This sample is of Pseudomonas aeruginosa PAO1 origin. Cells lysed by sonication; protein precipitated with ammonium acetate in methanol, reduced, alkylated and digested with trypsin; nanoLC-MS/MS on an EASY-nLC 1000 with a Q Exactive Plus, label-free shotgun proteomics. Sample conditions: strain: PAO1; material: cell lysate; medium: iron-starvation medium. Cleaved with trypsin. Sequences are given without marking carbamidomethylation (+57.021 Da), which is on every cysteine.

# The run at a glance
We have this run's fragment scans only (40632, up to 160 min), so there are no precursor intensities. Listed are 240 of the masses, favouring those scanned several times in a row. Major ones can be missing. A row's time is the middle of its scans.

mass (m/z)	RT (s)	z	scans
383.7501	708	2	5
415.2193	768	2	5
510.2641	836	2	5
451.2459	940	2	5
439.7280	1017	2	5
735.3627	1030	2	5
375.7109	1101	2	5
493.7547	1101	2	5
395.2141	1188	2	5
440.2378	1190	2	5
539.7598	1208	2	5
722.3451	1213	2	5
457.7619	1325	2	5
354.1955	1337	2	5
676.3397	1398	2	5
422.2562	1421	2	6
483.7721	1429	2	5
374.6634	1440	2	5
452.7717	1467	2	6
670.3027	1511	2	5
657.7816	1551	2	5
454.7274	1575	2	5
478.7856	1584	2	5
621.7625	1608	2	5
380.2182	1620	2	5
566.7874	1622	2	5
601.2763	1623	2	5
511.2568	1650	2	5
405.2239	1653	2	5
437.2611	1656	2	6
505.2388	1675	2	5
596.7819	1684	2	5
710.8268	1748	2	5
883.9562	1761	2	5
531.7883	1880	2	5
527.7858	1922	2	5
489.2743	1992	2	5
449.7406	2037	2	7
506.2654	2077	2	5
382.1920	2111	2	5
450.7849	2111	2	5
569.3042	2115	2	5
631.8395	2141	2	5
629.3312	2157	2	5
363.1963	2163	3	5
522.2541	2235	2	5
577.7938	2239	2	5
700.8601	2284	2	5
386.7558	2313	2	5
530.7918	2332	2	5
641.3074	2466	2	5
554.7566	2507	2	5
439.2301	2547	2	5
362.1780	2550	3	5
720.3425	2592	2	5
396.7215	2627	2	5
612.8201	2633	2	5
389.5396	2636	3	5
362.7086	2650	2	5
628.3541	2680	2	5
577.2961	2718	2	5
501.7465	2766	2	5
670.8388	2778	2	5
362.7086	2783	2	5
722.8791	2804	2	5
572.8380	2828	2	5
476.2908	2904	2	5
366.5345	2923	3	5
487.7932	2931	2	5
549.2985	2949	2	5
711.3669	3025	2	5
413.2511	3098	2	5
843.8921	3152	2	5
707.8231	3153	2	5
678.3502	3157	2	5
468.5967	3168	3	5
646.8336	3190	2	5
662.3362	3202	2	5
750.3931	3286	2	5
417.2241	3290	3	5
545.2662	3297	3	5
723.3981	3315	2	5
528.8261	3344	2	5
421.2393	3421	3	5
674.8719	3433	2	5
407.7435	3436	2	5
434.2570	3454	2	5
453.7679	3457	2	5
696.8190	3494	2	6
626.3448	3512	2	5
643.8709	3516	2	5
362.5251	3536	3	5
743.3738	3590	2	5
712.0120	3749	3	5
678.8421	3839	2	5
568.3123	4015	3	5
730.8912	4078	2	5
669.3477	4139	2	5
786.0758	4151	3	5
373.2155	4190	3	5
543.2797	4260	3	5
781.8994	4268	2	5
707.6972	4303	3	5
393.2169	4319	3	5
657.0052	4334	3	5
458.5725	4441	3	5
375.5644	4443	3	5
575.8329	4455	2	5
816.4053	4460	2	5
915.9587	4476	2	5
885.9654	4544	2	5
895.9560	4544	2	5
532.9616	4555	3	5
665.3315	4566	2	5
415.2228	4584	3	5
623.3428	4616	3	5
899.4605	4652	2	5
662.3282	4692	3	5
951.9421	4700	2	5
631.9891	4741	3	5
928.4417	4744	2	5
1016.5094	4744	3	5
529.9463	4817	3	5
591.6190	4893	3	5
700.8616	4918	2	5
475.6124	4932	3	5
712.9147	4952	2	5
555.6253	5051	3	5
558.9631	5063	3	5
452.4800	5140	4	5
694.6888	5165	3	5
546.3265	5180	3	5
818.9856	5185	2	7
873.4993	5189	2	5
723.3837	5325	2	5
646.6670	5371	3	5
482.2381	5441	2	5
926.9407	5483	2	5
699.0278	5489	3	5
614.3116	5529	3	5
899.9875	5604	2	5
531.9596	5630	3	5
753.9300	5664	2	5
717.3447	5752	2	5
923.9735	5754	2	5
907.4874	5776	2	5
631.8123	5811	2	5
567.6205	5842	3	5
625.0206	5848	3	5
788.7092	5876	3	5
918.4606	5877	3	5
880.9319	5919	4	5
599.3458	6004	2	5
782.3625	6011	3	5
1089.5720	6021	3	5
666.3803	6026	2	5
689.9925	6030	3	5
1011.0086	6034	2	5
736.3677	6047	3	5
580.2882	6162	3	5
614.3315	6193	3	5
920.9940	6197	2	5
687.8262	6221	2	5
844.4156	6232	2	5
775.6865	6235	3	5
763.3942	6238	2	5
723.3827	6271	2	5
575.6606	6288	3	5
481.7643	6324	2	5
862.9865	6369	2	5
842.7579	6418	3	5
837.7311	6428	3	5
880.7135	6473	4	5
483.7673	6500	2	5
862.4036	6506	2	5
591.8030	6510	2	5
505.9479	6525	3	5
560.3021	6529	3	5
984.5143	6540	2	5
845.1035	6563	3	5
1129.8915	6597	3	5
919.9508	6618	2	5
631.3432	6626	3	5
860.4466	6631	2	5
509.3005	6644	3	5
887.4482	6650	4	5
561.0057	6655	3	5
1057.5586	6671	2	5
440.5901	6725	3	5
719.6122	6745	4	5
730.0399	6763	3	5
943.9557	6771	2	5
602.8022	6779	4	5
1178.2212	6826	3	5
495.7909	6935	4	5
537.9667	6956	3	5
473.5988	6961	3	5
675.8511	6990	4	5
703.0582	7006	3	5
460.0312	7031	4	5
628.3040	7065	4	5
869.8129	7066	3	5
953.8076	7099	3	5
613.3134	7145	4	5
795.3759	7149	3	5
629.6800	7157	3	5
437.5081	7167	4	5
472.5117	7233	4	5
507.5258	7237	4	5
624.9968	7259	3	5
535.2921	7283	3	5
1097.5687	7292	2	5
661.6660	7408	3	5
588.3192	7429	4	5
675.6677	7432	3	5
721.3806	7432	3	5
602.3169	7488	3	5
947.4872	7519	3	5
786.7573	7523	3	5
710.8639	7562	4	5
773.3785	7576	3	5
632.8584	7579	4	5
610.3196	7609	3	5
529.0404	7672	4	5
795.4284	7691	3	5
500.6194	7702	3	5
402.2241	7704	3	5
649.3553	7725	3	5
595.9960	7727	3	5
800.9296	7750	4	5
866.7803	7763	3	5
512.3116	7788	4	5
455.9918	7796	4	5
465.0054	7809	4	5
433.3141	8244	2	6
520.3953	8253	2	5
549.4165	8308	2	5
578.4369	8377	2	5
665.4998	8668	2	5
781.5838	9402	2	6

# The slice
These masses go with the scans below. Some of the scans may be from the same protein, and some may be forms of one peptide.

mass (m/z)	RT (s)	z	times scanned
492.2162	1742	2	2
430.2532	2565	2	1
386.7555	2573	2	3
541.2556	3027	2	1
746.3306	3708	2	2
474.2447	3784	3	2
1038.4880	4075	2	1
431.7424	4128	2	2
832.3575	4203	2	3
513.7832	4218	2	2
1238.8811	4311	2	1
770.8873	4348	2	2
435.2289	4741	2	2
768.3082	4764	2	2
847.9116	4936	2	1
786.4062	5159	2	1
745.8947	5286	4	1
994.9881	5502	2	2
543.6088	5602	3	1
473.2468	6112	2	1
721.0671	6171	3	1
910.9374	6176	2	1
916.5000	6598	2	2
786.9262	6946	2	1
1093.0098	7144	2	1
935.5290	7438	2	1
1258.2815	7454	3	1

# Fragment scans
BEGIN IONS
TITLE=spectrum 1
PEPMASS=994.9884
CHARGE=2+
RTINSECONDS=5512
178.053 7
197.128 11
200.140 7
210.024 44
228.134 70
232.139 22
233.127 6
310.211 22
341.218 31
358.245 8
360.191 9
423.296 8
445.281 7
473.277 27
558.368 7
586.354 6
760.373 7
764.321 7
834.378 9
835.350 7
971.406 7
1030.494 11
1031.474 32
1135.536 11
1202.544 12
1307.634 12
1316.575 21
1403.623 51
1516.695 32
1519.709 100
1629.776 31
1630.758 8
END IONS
Peptide call: YPVLLSNGNPVASGSEGN[Deamidated]GR - 85% / something unlisted - 15%
From: Aminopeptidase N (pepN, Q9HZC5)
Peaks accounted for:
- 197.13: int. PV
- 232.14: y2+
- 233.13: a2+
- 310.21: int. PVL
- 360.19: b3+
- 423.30: int. PVLL
- 445.28: a4+
- 473.28: b4+
- 558.37: a5+
- 586.35: b5+
- 764.32: y8+
- 835.35: y9+
- 1031.47: y11+
- 1202.54: y13+
- 1316.58: y14+
- 1403.62: y15+
- 1516.70: y16+
- 1629.78: y17+

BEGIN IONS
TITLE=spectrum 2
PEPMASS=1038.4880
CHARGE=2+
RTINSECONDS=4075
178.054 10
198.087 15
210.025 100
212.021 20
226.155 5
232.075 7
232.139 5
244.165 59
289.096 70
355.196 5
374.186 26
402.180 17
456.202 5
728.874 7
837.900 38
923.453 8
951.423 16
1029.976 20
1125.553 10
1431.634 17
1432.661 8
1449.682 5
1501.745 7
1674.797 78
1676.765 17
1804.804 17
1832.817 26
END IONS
Peptide call: ACGLPEGQGVRPGTYCEPK - 90%
From: Aconitate hydratase B (acnB, Q9I2V5)
Peaks accounted for:
- 226.16: y2-H2O+
- 232.08: b2+
- 244.17: y2+
- 289.10: b3+
- 355.20: y3-H2O+
- 374.19: a4+
- 402.18: b4+
- 837.90: y15++
- 951.42: y8+
- 1029.98: precursor-NH3++
- 1125.55: b11+
- 1674.80: y15+
- 1804.80: a17+
- 1832.82: b17+

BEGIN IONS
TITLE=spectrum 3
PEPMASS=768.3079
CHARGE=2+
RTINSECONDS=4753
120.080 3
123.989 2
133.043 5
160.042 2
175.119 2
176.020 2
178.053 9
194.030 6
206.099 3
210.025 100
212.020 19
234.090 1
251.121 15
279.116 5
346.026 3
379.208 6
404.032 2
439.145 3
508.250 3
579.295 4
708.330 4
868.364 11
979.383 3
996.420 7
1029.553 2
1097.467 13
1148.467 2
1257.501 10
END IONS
Peptide call: MFCTQCEAEGFR - 99%
From: Aminopeptidase N (pepN, Q9HZC5)
Peaks accounted for:
- 120.08: Imm-F
- 133.04: Imm-C(cam)
- 175.12: y1+
- 251.12: a2+
- 279.12: b2+
- 379.21: y3+
- 439.15: b3+
- 508.25: y4+
- 708.33: y6+
- 868.36: y7+
- 996.42: y8+
- 1097.47: y9+
- 1257.50: y10+

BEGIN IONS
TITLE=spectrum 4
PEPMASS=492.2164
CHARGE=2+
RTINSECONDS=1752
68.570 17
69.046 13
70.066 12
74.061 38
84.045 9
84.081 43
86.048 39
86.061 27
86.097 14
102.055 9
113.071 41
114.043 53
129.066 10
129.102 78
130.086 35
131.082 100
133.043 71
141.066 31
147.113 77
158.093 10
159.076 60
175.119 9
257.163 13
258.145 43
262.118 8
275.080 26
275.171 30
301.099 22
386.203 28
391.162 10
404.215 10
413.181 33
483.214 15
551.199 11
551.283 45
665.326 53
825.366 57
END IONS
Peptide call: GTCNFEQK - 99%
From: Aminopeptidase (lap, Q9HZQ8)
Peaks accounted for:
- 74.06: Imm-T
- 84.05: Imm-E-H2O
- 84.08: Imm-K-NH3
- 102.06: Imm-E
- 129.10: y1-H2O+
- 130.09: y1-NH3+
- 131.08: a2+
- 133.04: Imm-C(cam)
- 141.07: b2-H2O+
- 147.11: y1+
- 159.08: b2+
- 257.16: y2-H2O+
- 258.15: y2-NH3+
- 262.12: int. NF
- 275.08: int. CN
- 275.17: y2+
- 301.10: b3-H2O+
- 386.20: y3-H2O+
- 391.16: int. NFE
- 404.22: y3+
- 413.18: y6++
- 483.21: precursor-H2O++
- 551.28: y4+
- 665.33: y5+

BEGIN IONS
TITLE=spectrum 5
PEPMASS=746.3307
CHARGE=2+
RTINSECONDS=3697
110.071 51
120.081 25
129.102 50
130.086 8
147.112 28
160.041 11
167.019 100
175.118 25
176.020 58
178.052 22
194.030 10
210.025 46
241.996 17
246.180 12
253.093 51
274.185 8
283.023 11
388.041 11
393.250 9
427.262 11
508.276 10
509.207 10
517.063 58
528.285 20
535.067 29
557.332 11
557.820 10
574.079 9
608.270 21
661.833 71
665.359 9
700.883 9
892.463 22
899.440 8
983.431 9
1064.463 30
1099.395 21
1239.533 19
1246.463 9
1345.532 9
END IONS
Peptide call: HDGQAVTCDDFVK - 99%
From: Aminopeptidase N (pepN, Q9HZC5)
Peaks accounted for:
- 110.07: Imm-H
- 120.08: Imm-F
- 129.10: y1-H2O+
- 130.09: y1-NH3+
- 147.11: y1+
- 246.18: y2+
- 253.09: b2+
- 393.25: y3+
- 508.28: y4+
- 509.21: b5+
- 608.27: b6+
- 983.43: y8+
- 1099.40: b10+
- 1246.46: b11+
- 1345.53: b12+

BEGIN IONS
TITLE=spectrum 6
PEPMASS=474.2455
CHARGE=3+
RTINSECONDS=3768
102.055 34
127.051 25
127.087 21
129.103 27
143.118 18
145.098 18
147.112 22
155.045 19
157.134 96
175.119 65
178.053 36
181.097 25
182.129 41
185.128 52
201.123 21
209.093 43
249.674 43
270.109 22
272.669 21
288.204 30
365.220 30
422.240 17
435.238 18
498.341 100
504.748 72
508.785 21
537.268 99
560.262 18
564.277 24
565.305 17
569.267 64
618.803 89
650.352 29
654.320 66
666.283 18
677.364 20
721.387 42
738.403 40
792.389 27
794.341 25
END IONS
Peptide call: LAVEGEYDAAARR - 95%
From: Aminopeptidase N (pepN, Q9HZC5)
Peaks accounted for:
- 102.06: Imm-E
- 157.13: a2+
- 175.12: y1+
- 185.13: b2+
- 272.67: y5++
- 504.75: y9++
- 560.26: y10-H2O++
- 569.27: y10++
- 618.80: y11++
- 654.32: y12++

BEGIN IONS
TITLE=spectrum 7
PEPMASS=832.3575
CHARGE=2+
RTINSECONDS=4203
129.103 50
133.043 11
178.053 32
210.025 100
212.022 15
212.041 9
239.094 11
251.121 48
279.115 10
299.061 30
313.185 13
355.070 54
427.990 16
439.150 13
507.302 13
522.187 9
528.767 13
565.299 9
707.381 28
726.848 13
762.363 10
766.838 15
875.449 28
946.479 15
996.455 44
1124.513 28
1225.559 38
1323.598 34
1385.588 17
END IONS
Compared with scan 3, this peptide measures about 128.10 Da heavier. Shared peaks include scan 3's b2+ and b3+. Shifted by that mass: that scan's y3+ to 507.30 (y4+ here), y7+ to 996.46 (y8+ here), y8+ to 1124.51 (y9+ here), y9+ to 1225.56 (y10+ here), y10+ to 1385.59 (y11+ here).
Peptide call: MFCTQCEAEGFRK - 99%
From: Aminopeptidase N (pepN, Q9HZC5)
Peaks accounted for:
- 129.10: y1-H2O+
- 133.04: Imm-C(cam)
- 251.12: a2+
- 279.12: b2+
- 439.15: b3+
- 507.30: y4+
- 522.19: b4-H2O+
- 707.38: y6+
- 766.84: y12++
- 996.46: y8+
- 1124.51: y9+
- 1225.56: y10+
- 1385.59: y11+

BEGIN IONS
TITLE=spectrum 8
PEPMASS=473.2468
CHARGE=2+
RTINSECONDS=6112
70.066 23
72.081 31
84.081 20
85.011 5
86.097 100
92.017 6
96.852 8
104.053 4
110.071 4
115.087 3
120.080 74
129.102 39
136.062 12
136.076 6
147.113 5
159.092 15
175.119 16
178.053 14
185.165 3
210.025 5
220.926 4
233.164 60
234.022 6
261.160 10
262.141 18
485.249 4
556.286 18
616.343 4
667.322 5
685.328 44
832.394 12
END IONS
Peptide call: LFEAYFR - 99%
From: Aminopeptidase (lap, Q9HZQ8)
Peaks accounted for:
- 86.10: Imm-L/I
- 120.08: Imm-F
- 136.08: Imm-Y
- 175.12: y1+
- 233.16: a2+
- 261.16: b2+
- 485.25: y3+
- 556.29: y4+
- 667.32: y5-H2O+
- 685.33: y5+
- 832.39: y6+

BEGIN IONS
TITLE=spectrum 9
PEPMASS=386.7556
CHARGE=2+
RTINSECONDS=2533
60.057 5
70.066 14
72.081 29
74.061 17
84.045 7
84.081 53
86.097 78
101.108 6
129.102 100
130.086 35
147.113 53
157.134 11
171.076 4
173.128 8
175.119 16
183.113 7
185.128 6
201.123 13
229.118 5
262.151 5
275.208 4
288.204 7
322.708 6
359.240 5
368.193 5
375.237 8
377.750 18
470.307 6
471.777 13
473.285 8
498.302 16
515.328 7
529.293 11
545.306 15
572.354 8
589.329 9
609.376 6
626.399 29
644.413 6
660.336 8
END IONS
Peptide call: KLKGQAK - 50% / something unlisted - 50%
From: Type-1 restriction enzyme R protein (hsdR_2, A0A9P1R3Q2), if the peptide is right
Peaks accounted for:
- 84.05: Imm-Q-NH3
- 84.08: Imm-K-NH3
- 86.10: Imm-L/I
- 101.11: a1+
- 129.10: y1-H2O+
- 130.09: y1-NH3+
- 147.11: y1+
- 201.12: y2-NH3+
- 322.71: y6++
- 377.75: precursor-H2O++
- 609.38: b6-NH3+
- 626.40: b6+
- 644.41: y6+

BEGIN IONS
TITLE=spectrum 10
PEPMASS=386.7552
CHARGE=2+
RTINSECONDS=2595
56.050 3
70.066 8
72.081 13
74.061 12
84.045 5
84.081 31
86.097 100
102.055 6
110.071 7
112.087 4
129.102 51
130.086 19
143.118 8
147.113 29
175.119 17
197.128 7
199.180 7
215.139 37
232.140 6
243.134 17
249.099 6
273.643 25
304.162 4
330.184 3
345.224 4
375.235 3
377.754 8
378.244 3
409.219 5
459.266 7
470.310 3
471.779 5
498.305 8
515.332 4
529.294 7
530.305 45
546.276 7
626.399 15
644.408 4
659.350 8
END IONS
Peptide call: KLKGQAK - 40% / something unlisted - 60%
From: Type-1 restriction enzyme R protein (hsdR_2, A0A9P1R3Q2), if the peptide is right
Peaks accounted for:
- 84.05: Imm-Q-NH3
- 84.08: Imm-K-NH3
- 86.10: Imm-L/I
- 129.10: y1-H2O+
- 130.09: y1-NH3+
- 147.11: y1+
- 377.75: precursor-H2O++
- 378.24: precursor-NH3++
- 626.40: b6+
- 644.41: y6+
Further peaks fit a co-eluting peptide: LEANLGR, charge 2, m/z 386.72; its peaks: y1+ 175.12, y2+ 232.14, b2+ 243.13, y3+ 345.22, y4+ 459.27, y5+ 530.31, y6+ 659.35

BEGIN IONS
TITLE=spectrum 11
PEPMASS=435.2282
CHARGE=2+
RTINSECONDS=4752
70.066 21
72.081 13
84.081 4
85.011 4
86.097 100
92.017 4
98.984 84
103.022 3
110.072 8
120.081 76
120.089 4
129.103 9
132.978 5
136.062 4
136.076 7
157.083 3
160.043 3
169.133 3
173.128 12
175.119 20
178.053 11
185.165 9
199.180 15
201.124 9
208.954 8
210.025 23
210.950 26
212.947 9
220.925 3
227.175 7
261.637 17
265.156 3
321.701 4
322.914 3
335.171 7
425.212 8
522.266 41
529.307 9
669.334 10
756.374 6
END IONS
Peptide call: LSFPYSR - 99%
From: Aminopeptidase N (pepN, Q9HZC5)
Peaks accounted for:
- 70.07: Imm-P
- 86.10: Imm-L/I
- 120.08: Imm-F
- 136.08: Imm-Y
- 173.13: a2+
- 175.12: y1+
- 201.12: b2+
- 261.64: y4++
- 335.17: y5++
- 425.21: y3+
- 522.27: y4+
- 669.33: y5+
- 756.37: y6+

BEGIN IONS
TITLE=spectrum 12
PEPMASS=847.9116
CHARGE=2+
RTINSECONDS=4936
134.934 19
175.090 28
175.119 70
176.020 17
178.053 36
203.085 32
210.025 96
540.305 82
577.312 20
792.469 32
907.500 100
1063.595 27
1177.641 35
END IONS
Peptide call: AMEDANGVDLTQFKR - 90%
From: Aminopeptidase N (pepN, Q9HZC5)
Peaks accounted for:
- 175.09: a2+
- 175.12: y1+
- 203.09: b2+
- 792.47: y6+
- 907.50: y7+
- 1063.60: y9+
- 1177.64: y10+

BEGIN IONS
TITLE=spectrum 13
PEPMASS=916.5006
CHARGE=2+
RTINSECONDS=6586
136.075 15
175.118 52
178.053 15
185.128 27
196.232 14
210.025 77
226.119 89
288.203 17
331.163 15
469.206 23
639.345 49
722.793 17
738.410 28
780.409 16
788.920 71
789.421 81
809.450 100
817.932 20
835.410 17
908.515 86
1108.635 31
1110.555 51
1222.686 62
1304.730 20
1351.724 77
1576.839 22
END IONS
Peptide call: LAAPQENSLVAVYSITR - 99%
From: Uncharacterized protein PA1624 (PA1624, Q9I398)
Peaks accounted for:
- 136.08: Imm-Y
- 175.12: y1+
- 185.13: b2+
- 226.12: int. PQ
- 469.21: int. PQEN
- 639.35: y5+
- 738.41: y6+
- 780.41: y14-NH3++
- 788.92: y14++
- 789.42: y14++ isotope
- 809.45: y7+
- 908.52: y8+
- 1108.64: y10+
- 1222.69: y11+
- 1351.72: y12+
- 1576.84: y14+

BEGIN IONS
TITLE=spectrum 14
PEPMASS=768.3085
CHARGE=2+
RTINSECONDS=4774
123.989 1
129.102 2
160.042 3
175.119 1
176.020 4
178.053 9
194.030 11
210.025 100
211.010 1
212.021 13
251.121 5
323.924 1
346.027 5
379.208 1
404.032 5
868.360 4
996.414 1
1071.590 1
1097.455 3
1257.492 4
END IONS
The same precursor as scan 3 and at about the same time. Shared peaks include that scan's y1+, y3+, y7+, y8+, y9+ and y10+.
Peptide call: MFCTQCEAEGFR - 90%
From: Aminopeptidase N (pepN, Q9HZC5)
Peaks accounted for:
- 175.12: y1+
- 251.12: a2+
- 379.21: y3+
- 868.36: y7+
- 996.41: y8+
- 1097.46: y9+
- 1257.49: y10+

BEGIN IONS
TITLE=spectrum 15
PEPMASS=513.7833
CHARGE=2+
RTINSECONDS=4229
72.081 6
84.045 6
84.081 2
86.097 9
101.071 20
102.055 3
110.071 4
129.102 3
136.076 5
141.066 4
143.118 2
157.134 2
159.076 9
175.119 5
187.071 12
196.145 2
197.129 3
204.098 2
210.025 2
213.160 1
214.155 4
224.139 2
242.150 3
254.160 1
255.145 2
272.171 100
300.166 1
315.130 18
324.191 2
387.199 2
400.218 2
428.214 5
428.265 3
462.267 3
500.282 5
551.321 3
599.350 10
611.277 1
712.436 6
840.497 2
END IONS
Peptide call: GEQLVLDPR - 99%
From: Aminopeptidase N (pepN, Q9HZC5)
Peaks accounted for:
- 72.08: Imm-V
- 84.05: Imm-E-H2O
- 86.10: Imm-L/I
- 101.07: Imm-Q
- 102.06: Imm-E
- 159.08: a2+
- 175.12: y1+
- 187.07: b2+
- 213.16: int. LV
- 214.16: int. QL-CO
- 242.15: int. QL
- 254.16: y2-H2O+
- 255.15: y2-NH3+
- 272.17: y2+
- 315.13: b3+
- 387.20: y3+
- 400.22: a4+
- 428.21: b4+
- 500.28: y4+
- 599.35: y5+
- 712.44: y6+
- 840.50: y7+

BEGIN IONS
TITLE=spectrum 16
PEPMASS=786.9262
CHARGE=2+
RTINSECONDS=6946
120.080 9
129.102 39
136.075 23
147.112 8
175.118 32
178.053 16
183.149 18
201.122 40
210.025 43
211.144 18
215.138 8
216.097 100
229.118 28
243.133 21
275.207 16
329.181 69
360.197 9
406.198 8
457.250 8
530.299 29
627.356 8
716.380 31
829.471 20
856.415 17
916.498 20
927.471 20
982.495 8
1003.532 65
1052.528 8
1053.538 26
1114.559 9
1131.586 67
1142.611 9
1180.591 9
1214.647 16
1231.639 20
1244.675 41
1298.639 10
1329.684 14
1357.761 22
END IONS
Peptide call: SQLLQSSLWGLGGAR - 99%
From: RNA polymerase-associated protein RapA (rapA, Q9HYT6)
Peaks accounted for:
- 175.12: y1+
- 201.12: int. SL
- 216.10: b2+
- 329.18: b3+
- 360.20: y4+
- 530.30: y6+
- 716.38: y7+
- 829.47: y8+
- 916.50: y9+
- 1003.53: y10+
- 1114.56: y11-NH3+
- 1131.59: y11+
- 1244.68: y12+
- 1357.76: y13+

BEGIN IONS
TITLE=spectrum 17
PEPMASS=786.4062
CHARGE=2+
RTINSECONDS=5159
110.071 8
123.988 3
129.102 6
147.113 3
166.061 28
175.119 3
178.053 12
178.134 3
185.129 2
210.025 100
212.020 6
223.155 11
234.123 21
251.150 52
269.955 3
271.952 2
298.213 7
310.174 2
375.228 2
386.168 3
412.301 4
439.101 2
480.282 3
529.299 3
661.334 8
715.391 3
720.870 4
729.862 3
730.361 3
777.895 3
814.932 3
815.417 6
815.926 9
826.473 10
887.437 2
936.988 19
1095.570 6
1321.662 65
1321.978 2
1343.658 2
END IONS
Peptide call: IHPESNTALEGLYK - 90%
From: Aminopeptidase N (pepN, Q9HZC5)
Peaks accounted for:
- 110.07: Imm-H
- 129.10: y1-H2O+
- 147.11: y1+
- 223.16: a2+
- 251.15: b2+
- 310.17: y2+
- 480.28: y4+
- 661.33: y12++
- 729.86: y13++
- 730.36: y13++ isotope
- 777.90: precursor-NH3++
- 1095.57: y10+
- 1321.66: y12+

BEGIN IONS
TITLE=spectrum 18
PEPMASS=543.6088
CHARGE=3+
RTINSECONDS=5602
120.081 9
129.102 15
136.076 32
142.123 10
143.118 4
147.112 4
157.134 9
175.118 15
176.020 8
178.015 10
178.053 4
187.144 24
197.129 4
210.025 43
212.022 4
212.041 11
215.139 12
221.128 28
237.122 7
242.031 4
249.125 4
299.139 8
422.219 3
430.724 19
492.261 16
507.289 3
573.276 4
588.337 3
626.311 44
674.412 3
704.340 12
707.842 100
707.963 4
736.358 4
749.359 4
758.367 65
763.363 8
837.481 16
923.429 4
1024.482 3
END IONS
Peptide call: ITYYLDRPDVMSR - 99%
From: Aminopeptidase N (pepN, Q9HZC5)
Peaks accounted for:
- 136.08: Imm-Y
- 175.12: y1+
- 187.14: a2+
- 197.13: b2-H2O+
- 215.14: b2+
- 430.72: y7++
- 492.26: y4+
- 626.31: y10++
- 704.34: y6+
- 707.84: y11++
- 749.36: y12-H2O++
- 758.37: y12++

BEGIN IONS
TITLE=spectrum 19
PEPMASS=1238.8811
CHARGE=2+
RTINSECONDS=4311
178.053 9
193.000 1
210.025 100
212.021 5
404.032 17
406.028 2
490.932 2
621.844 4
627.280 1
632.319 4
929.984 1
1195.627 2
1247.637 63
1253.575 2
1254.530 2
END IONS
Peptide call: unknown

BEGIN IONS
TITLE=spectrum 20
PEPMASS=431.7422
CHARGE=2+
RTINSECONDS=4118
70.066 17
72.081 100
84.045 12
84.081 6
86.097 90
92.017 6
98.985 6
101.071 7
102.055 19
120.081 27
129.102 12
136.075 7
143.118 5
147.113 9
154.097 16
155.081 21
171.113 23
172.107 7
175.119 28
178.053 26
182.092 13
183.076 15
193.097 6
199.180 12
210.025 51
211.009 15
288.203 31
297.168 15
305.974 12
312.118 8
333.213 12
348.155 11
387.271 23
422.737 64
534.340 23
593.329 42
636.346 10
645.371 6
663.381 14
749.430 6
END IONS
Peptide call: QAEFVLR - 99%
From: Aminopeptidase N (pepN, Q9HZC5)
Peaks accounted for:
- 72.08: Imm-V
- 84.05: Imm-E-H2O
- 86.10: Imm-L/I
- 101.07: a1+
- 102.06: Imm-E
- 120.08: Imm-F
- 172.11: a2+
- 175.12: y1+
- 182.09: b2-H2O+
- 183.08: b2-NH3+
- 288.20: y2+
- 312.12: b3-NH3+
- 348.16: int. AEF
- 387.27: y3+
- 422.74: precursor-H2O++
- 534.34: y4+
- 645.37: y5-H2O+
- 663.38: y5+

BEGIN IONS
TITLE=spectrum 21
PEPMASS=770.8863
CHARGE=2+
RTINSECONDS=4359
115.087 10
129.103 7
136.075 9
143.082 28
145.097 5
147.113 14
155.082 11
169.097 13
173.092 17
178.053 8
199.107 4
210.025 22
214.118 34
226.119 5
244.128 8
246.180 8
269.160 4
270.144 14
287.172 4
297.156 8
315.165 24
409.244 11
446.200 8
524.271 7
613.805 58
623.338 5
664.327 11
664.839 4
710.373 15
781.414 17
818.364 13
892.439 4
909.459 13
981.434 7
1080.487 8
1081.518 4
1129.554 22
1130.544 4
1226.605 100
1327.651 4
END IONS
Peptide call: AAATPGYQASVDYVK - 99%
From: Aminopeptidase (lap, Q9HZQ8)
Peaks accounted for:
- 115.09: a2+
- 129.10: y1-H2O+
- 136.08: Imm-Y
- 143.08: b2+
- 145.10: int. AT-CO
- 147.11: y1+
- 155.08: int. PG
- 173.09: int. AT
- 199.11: int. TP
- 214.12: b3+
- 226.12: int. AAT-H2O
- 244.13: int. AAT
- 246.18: y2+
- 270.14: int. ATP
- 287.17: a4+
- 297.16: b4-H2O+
- 315.17: b4+
- 409.24: y3+
- 446.20: int. PGYQ
- 524.27: y4+
- 613.81: y11++
- 623.34: y5+
- 664.33: y12++
- 710.37: y6+
- 781.41: y7+
- 892.44: y8-NH3+
- 909.46: y8+
- 1129.55: y10+
- 1226.61: y11+
- 1327.65: y12+

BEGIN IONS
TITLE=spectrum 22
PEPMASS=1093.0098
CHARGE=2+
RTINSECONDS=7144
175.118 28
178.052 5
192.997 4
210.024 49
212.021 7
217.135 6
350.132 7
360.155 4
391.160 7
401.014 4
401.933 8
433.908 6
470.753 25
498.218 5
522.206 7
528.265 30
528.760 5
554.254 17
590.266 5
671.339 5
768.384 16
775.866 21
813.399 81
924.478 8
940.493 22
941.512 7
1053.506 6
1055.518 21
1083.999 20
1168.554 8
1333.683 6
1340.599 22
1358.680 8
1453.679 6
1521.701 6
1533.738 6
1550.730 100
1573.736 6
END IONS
Peptide call: MLDAGFPLGDDEGVTITYDR - 99%
From: RNA polymerase-associated protein RapA (rapA, Q9HYT6)
Peaks accounted for:
- 175.12: y1+
- 217.14: a2+
- 360.16: b3+
- 391.16: int. DAGF
- 498.22: int. PLGDD
- 554.25: y4+
- 768.38: y6+
- 775.87: y14++
- 924.48: y8+
- 1053.51: y9+
- 1084.00: precursor-H2O++
- 1168.55: y10+
- 1340.60: y12+
- 1453.68: y13+
- 1550.73: y14+

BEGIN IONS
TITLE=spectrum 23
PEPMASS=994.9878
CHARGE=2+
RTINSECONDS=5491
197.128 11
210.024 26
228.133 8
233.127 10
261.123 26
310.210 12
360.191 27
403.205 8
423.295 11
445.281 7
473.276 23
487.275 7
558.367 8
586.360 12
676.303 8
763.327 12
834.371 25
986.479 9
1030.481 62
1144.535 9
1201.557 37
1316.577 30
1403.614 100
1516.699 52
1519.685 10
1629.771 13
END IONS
Same precursor as scan 1 and at about the same time. A modification may sit on another residue here, which would move the fragments between the two sites. Shared peaks include that scan's b3+, b4+, b5+, y14+, y15+, y16+ and y17+.
Peptide call: YPVLLSN[Deamidated]GNPVASGSEGNGR - 99%
From: Aminopeptidase N (pepN, Q9HZC5)
Peaks accounted for:
- 197.13: int. PV
- 233.13: a2+
- 261.12: b2+
- 310.21: int. PVL
- 360.19: b3+
- 403.21: y4+
- 423.30: int. PVLL
- 445.28: a4+
- 473.28: b4+
- 558.37: a5+
- 586.36: b5+
- 676.30: y7+
- 763.33: y8+
- 834.37: y9+
- 986.48: precursor-NH3++
- 1030.48: y11+
- 1144.54: y12+
- 1201.56: y13+
- 1316.58: y14+
- 1403.61: y15+
- 1516.70: y16+
- 1629.77: y17+

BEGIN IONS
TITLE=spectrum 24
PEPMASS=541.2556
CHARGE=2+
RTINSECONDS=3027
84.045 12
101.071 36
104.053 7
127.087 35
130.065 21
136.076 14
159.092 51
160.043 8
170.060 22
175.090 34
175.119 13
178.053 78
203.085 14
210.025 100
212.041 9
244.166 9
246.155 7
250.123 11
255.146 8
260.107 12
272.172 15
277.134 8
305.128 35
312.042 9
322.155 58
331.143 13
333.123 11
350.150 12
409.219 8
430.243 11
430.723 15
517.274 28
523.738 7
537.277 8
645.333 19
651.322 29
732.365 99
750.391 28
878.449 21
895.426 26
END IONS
Peptide call: WYSQSGTPR - 99%
From: Aminopeptidase N (pepN, Q9HZC5)
Peaks accounted for:
- 84.05: Imm-Q-NH3
- 101.07: Imm-Q
- 136.08: Imm-Y
- 159.09: Imm-W
- 175.12: y1+
- 255.15: y2-NH3+
- 272.17: y2+
- 322.16: a2+
- 350.15: b2+
- 430.24: y4+
- 517.27: y5+
- 645.33: y6+
- 732.37: y7+
- 895.43: y8+

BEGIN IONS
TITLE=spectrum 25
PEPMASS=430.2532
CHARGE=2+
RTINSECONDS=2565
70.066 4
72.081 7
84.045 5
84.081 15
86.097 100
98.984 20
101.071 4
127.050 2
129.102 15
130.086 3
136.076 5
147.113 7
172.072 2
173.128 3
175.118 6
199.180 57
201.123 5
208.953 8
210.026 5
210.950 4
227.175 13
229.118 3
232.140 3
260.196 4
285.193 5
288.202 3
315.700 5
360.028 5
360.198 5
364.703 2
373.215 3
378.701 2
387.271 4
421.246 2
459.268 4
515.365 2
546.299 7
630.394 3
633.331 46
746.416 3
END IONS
Peptide call: LLSSVQGR - 99%
From: Aconitate hydratase B (acnB, Q9I2V5)
Peaks accounted for:
- 72.08: Imm-V
- 84.05: Imm-Q-NH3
- 86.10: Imm-L/I
- 101.07: Imm-Q
- 173.13: int. LS-CO
- 175.12: y1+
- 199.18: a2+
- 201.12: int. LS
- 227.18: b2+
- 232.14: y2+
- 360.20: y3+
- 364.70: y7-H2O++
- 421.25: precursor-H2O++
- 459.27: y4+
- 546.30: y5+
- 633.33: y6+
- 746.42: y7+

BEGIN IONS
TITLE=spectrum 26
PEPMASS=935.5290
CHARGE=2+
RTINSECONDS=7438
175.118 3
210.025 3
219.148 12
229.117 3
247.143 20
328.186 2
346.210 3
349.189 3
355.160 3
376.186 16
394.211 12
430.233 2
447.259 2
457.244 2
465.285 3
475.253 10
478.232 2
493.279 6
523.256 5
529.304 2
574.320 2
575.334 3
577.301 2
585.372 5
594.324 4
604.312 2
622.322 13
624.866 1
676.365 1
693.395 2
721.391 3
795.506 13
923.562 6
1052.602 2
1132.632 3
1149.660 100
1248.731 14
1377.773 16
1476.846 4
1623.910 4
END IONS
Peptide call: FVFVEVPEQPLPSLLR - 99%
From: Aminopeptidase N (pepN, Q9HZC5)
Peaks accounted for:
- 175.12: y1+
- 219.15: a2+
- 229.12: int. VE
- 247.14: b2+
- 328.19: int. VEV
- 346.21: int. VFV
- 355.16: int. PEQ
- 376.19: int. FVE
- 394.21: b3+
- 465.29: a4+
- 475.25: int. VFVE
- 493.28: b4+
- 575.33: y10++
- 585.37: y5+
- 594.32: a5+
- 604.31: b5-H2O+
- 622.32: b5+
- 624.87: y11++
- 693.40: a6+
- 721.39: b6+
- 795.51: y7+
- 923.56: y8+
- 1052.60: y9+
- 1132.63: y10-NH3+
- 1149.66: y10+
- 1248.73: y11+
- 1377.77: y12+
- 1476.85: y13+
- 1623.91: y14+

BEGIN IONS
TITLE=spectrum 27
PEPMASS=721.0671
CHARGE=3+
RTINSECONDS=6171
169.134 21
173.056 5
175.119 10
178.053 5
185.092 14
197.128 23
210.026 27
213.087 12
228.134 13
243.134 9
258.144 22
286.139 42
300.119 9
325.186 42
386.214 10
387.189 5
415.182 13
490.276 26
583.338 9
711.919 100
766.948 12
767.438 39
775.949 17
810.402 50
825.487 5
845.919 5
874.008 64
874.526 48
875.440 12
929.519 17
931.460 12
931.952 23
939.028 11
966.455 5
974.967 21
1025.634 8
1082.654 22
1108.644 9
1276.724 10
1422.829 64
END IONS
Peptide call: DGIEPVQPGSVGPLKQIEAVK - 90%
From: Aconitate hydratase B (acnB, Q9I2V5)
Peaks accounted for:
- 169.13: int. PV-CO
- 173.06: b2+
- 197.13: int. PV
- 228.13: int. VQ
- 243.13: int. IE
- 258.14: a3+
- 286.14: b3+
- 325.19: int. PVQ
- 387.19: a4+
- 415.18: b4+
- 711.92: y14++
- 766.95: y15-H2O++
- 767.44: y15-NH3++
- 775.95: y15++
- 825.49: y16++
- 874.01: y17++
- 929.52: y18-H2O++
- 1025.63: y9+
- 1082.65: y10+
- 1422.83: y14+

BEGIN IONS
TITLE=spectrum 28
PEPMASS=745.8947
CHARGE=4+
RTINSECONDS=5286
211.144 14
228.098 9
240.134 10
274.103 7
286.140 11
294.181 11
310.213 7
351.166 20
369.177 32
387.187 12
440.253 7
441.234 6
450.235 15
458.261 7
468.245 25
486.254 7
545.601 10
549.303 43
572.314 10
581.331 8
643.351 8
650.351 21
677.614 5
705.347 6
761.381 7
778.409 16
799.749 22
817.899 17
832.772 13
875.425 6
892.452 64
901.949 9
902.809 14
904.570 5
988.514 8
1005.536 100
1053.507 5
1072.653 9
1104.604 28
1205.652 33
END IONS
Peptide call: unidentified
A peptide near this m/z would explain some peaks: EGVTVLNQTPSAFK, charge 2, m/z 745.90; its peaks: b3+ 286.14, y2+ 294.18, b4+ 387.19, b5+ 486.25, y5+ 549.30, y6+ 650.35, y7+ 778.41, y8+ 892.45, y9+ 1005.54, y10+ 1104.60, y11+ 1205.65

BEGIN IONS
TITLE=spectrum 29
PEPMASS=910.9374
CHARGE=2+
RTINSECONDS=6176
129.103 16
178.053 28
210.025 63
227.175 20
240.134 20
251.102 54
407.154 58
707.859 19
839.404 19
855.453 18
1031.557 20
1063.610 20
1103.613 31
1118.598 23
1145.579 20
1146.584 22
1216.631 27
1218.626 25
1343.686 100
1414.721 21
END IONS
Peptide call: DYQAPDYLIDETHLK - 60% / something unlisted - 40%
From: Aminopeptidase N (pepN, Q9HZC5), if the peptide is right
Peaks accounted for:
- 129.10: y1-H2O+
- 227.18: int. LI
- 251.10: a2+
- 407.15: b3+
- 707.86: y12++
- 855.45: y7+
- 1343.69: y11+
- 1414.72: y12+

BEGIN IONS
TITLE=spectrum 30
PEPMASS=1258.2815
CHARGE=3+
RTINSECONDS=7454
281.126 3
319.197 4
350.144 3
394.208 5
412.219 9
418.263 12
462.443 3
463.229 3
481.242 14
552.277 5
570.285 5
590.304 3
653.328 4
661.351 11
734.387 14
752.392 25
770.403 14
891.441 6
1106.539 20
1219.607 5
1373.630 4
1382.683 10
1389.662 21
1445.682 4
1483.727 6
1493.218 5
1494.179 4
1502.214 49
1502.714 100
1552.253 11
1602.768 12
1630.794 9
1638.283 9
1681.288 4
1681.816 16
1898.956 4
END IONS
Peptide call: GPGSLSATVPQPVTYEWEKDFTYLSQTEAGDVTAK - 90%
From: Aminopeptidase (lap, Q9HZQ8)
Peaks accounted for:
- 281.13: b4-H2O+
- 319.20: y3+
- 394.21: b5-H2O+
- 412.22: b5+
- 418.26: y4+
- 481.24: b6-H2O+
- 552.28: b7-H2O+
- 570.29: b7+
- 653.33: b8-H2O+
- 661.35: y7+
- 752.39: b9-H2O+
- 770.40: b9+
- 891.44: y9+
- 1106.54: y11+
- 1219.61: y12+
- 1382.68: y13+
- 1389.66: y24++
- 1483.73: y14+
- 1493.22: y26-H2O++
- 1502.21: y26++
- 1502.71: y26++ isotope
- 1630.79: y15+

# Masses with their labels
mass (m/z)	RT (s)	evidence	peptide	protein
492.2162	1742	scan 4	GTCNFEQK	lap
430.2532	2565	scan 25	LLSSVQGR	acnB
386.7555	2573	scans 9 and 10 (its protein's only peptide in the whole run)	KLKGQAK (uncertain)	Type-1 restriction enzyme R protein (A0A9P1R3Q2), if the peptide is right (rests on one peptide)
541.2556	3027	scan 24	WYSQSGTPR	pepN
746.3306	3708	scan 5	HDGQAVTCDDFVK	pepN
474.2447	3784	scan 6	LAVEGEYDAAARR	pepN
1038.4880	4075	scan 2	ACGLPEGQGVRPGTYCEPK	acnB
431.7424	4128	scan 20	QAEFVLR	pepN
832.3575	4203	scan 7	MFCTQCEAEGFRK	pepN
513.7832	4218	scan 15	GEQLVLDPR	pepN
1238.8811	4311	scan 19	unassigned	-
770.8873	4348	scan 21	AAATPGYQASVDYVK	lap
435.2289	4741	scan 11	LSFPYSR	pepN
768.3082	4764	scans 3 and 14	MFCTQCEAEGFR	pepN
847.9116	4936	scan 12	AMEDANGVDLTQFKR	pepN
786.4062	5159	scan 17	IHPESNTALEGLYK	pepN
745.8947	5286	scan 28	unassigned	-
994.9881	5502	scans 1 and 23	YPVLLSN[Deamidated]GNPVASGSEGNGR	pepN
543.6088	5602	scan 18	ITYYLDRPDVMSR	pepN
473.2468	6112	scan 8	LFEAYFR	lap
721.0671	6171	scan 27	DGIEPVQPGSVGPLKQIEAVK	acnB
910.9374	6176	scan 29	DYQAPDYLIDETHLK (uncertain)	pepN, if the peptide is right
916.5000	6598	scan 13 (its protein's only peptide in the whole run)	LAAPQENSLVAVYSITR	PA1624 (rests on one peptide)
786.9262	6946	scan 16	SQLLQSSLWGLGGAR	rapA
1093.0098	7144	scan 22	MLDAGFPLGDDEGVTITYDR	rapA
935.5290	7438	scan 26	FVFVEVPEQPLPSLLR	pepN
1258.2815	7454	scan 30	GPGSLSATVPQPVTYEWEKDFTYLSQTEAGDVTAK	lap

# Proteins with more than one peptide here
- Scans 1, 3, 5, 6, 7, 11, 12, 14, 15, 17, 18, 20, 23, 24 and 26: 13 peptides of Aminopeptidase N (pepN, Q9HZC5). These scans cover residues 93-99, 104-117, 121-146, 158-177, 417-466, 529-544, 552-558 and 596-604 of its 885 residues. Scan 29 may belong here too.
- Scans 2, 25 and 27: 3 peptides of Aconitate hydratase B (acnB, Q9I2V5). These scans cover residues 207-227, 392-410 and 696-703 of its 869 residues.
- Scans 4, 8, 21 and 30: 4 peptides of Aminopeptidase (lap, Q9HZQ8). These scans cover residues 86-100, 124-158, 195-202 and 402-408 of its 536 residues.
- Scans 16 and 22: 2 peptides of RNA polymerase-associated protein RapA (rapA, Q9HYT6). These scans cover residues 138-152 and 730-749 of its 950 residues.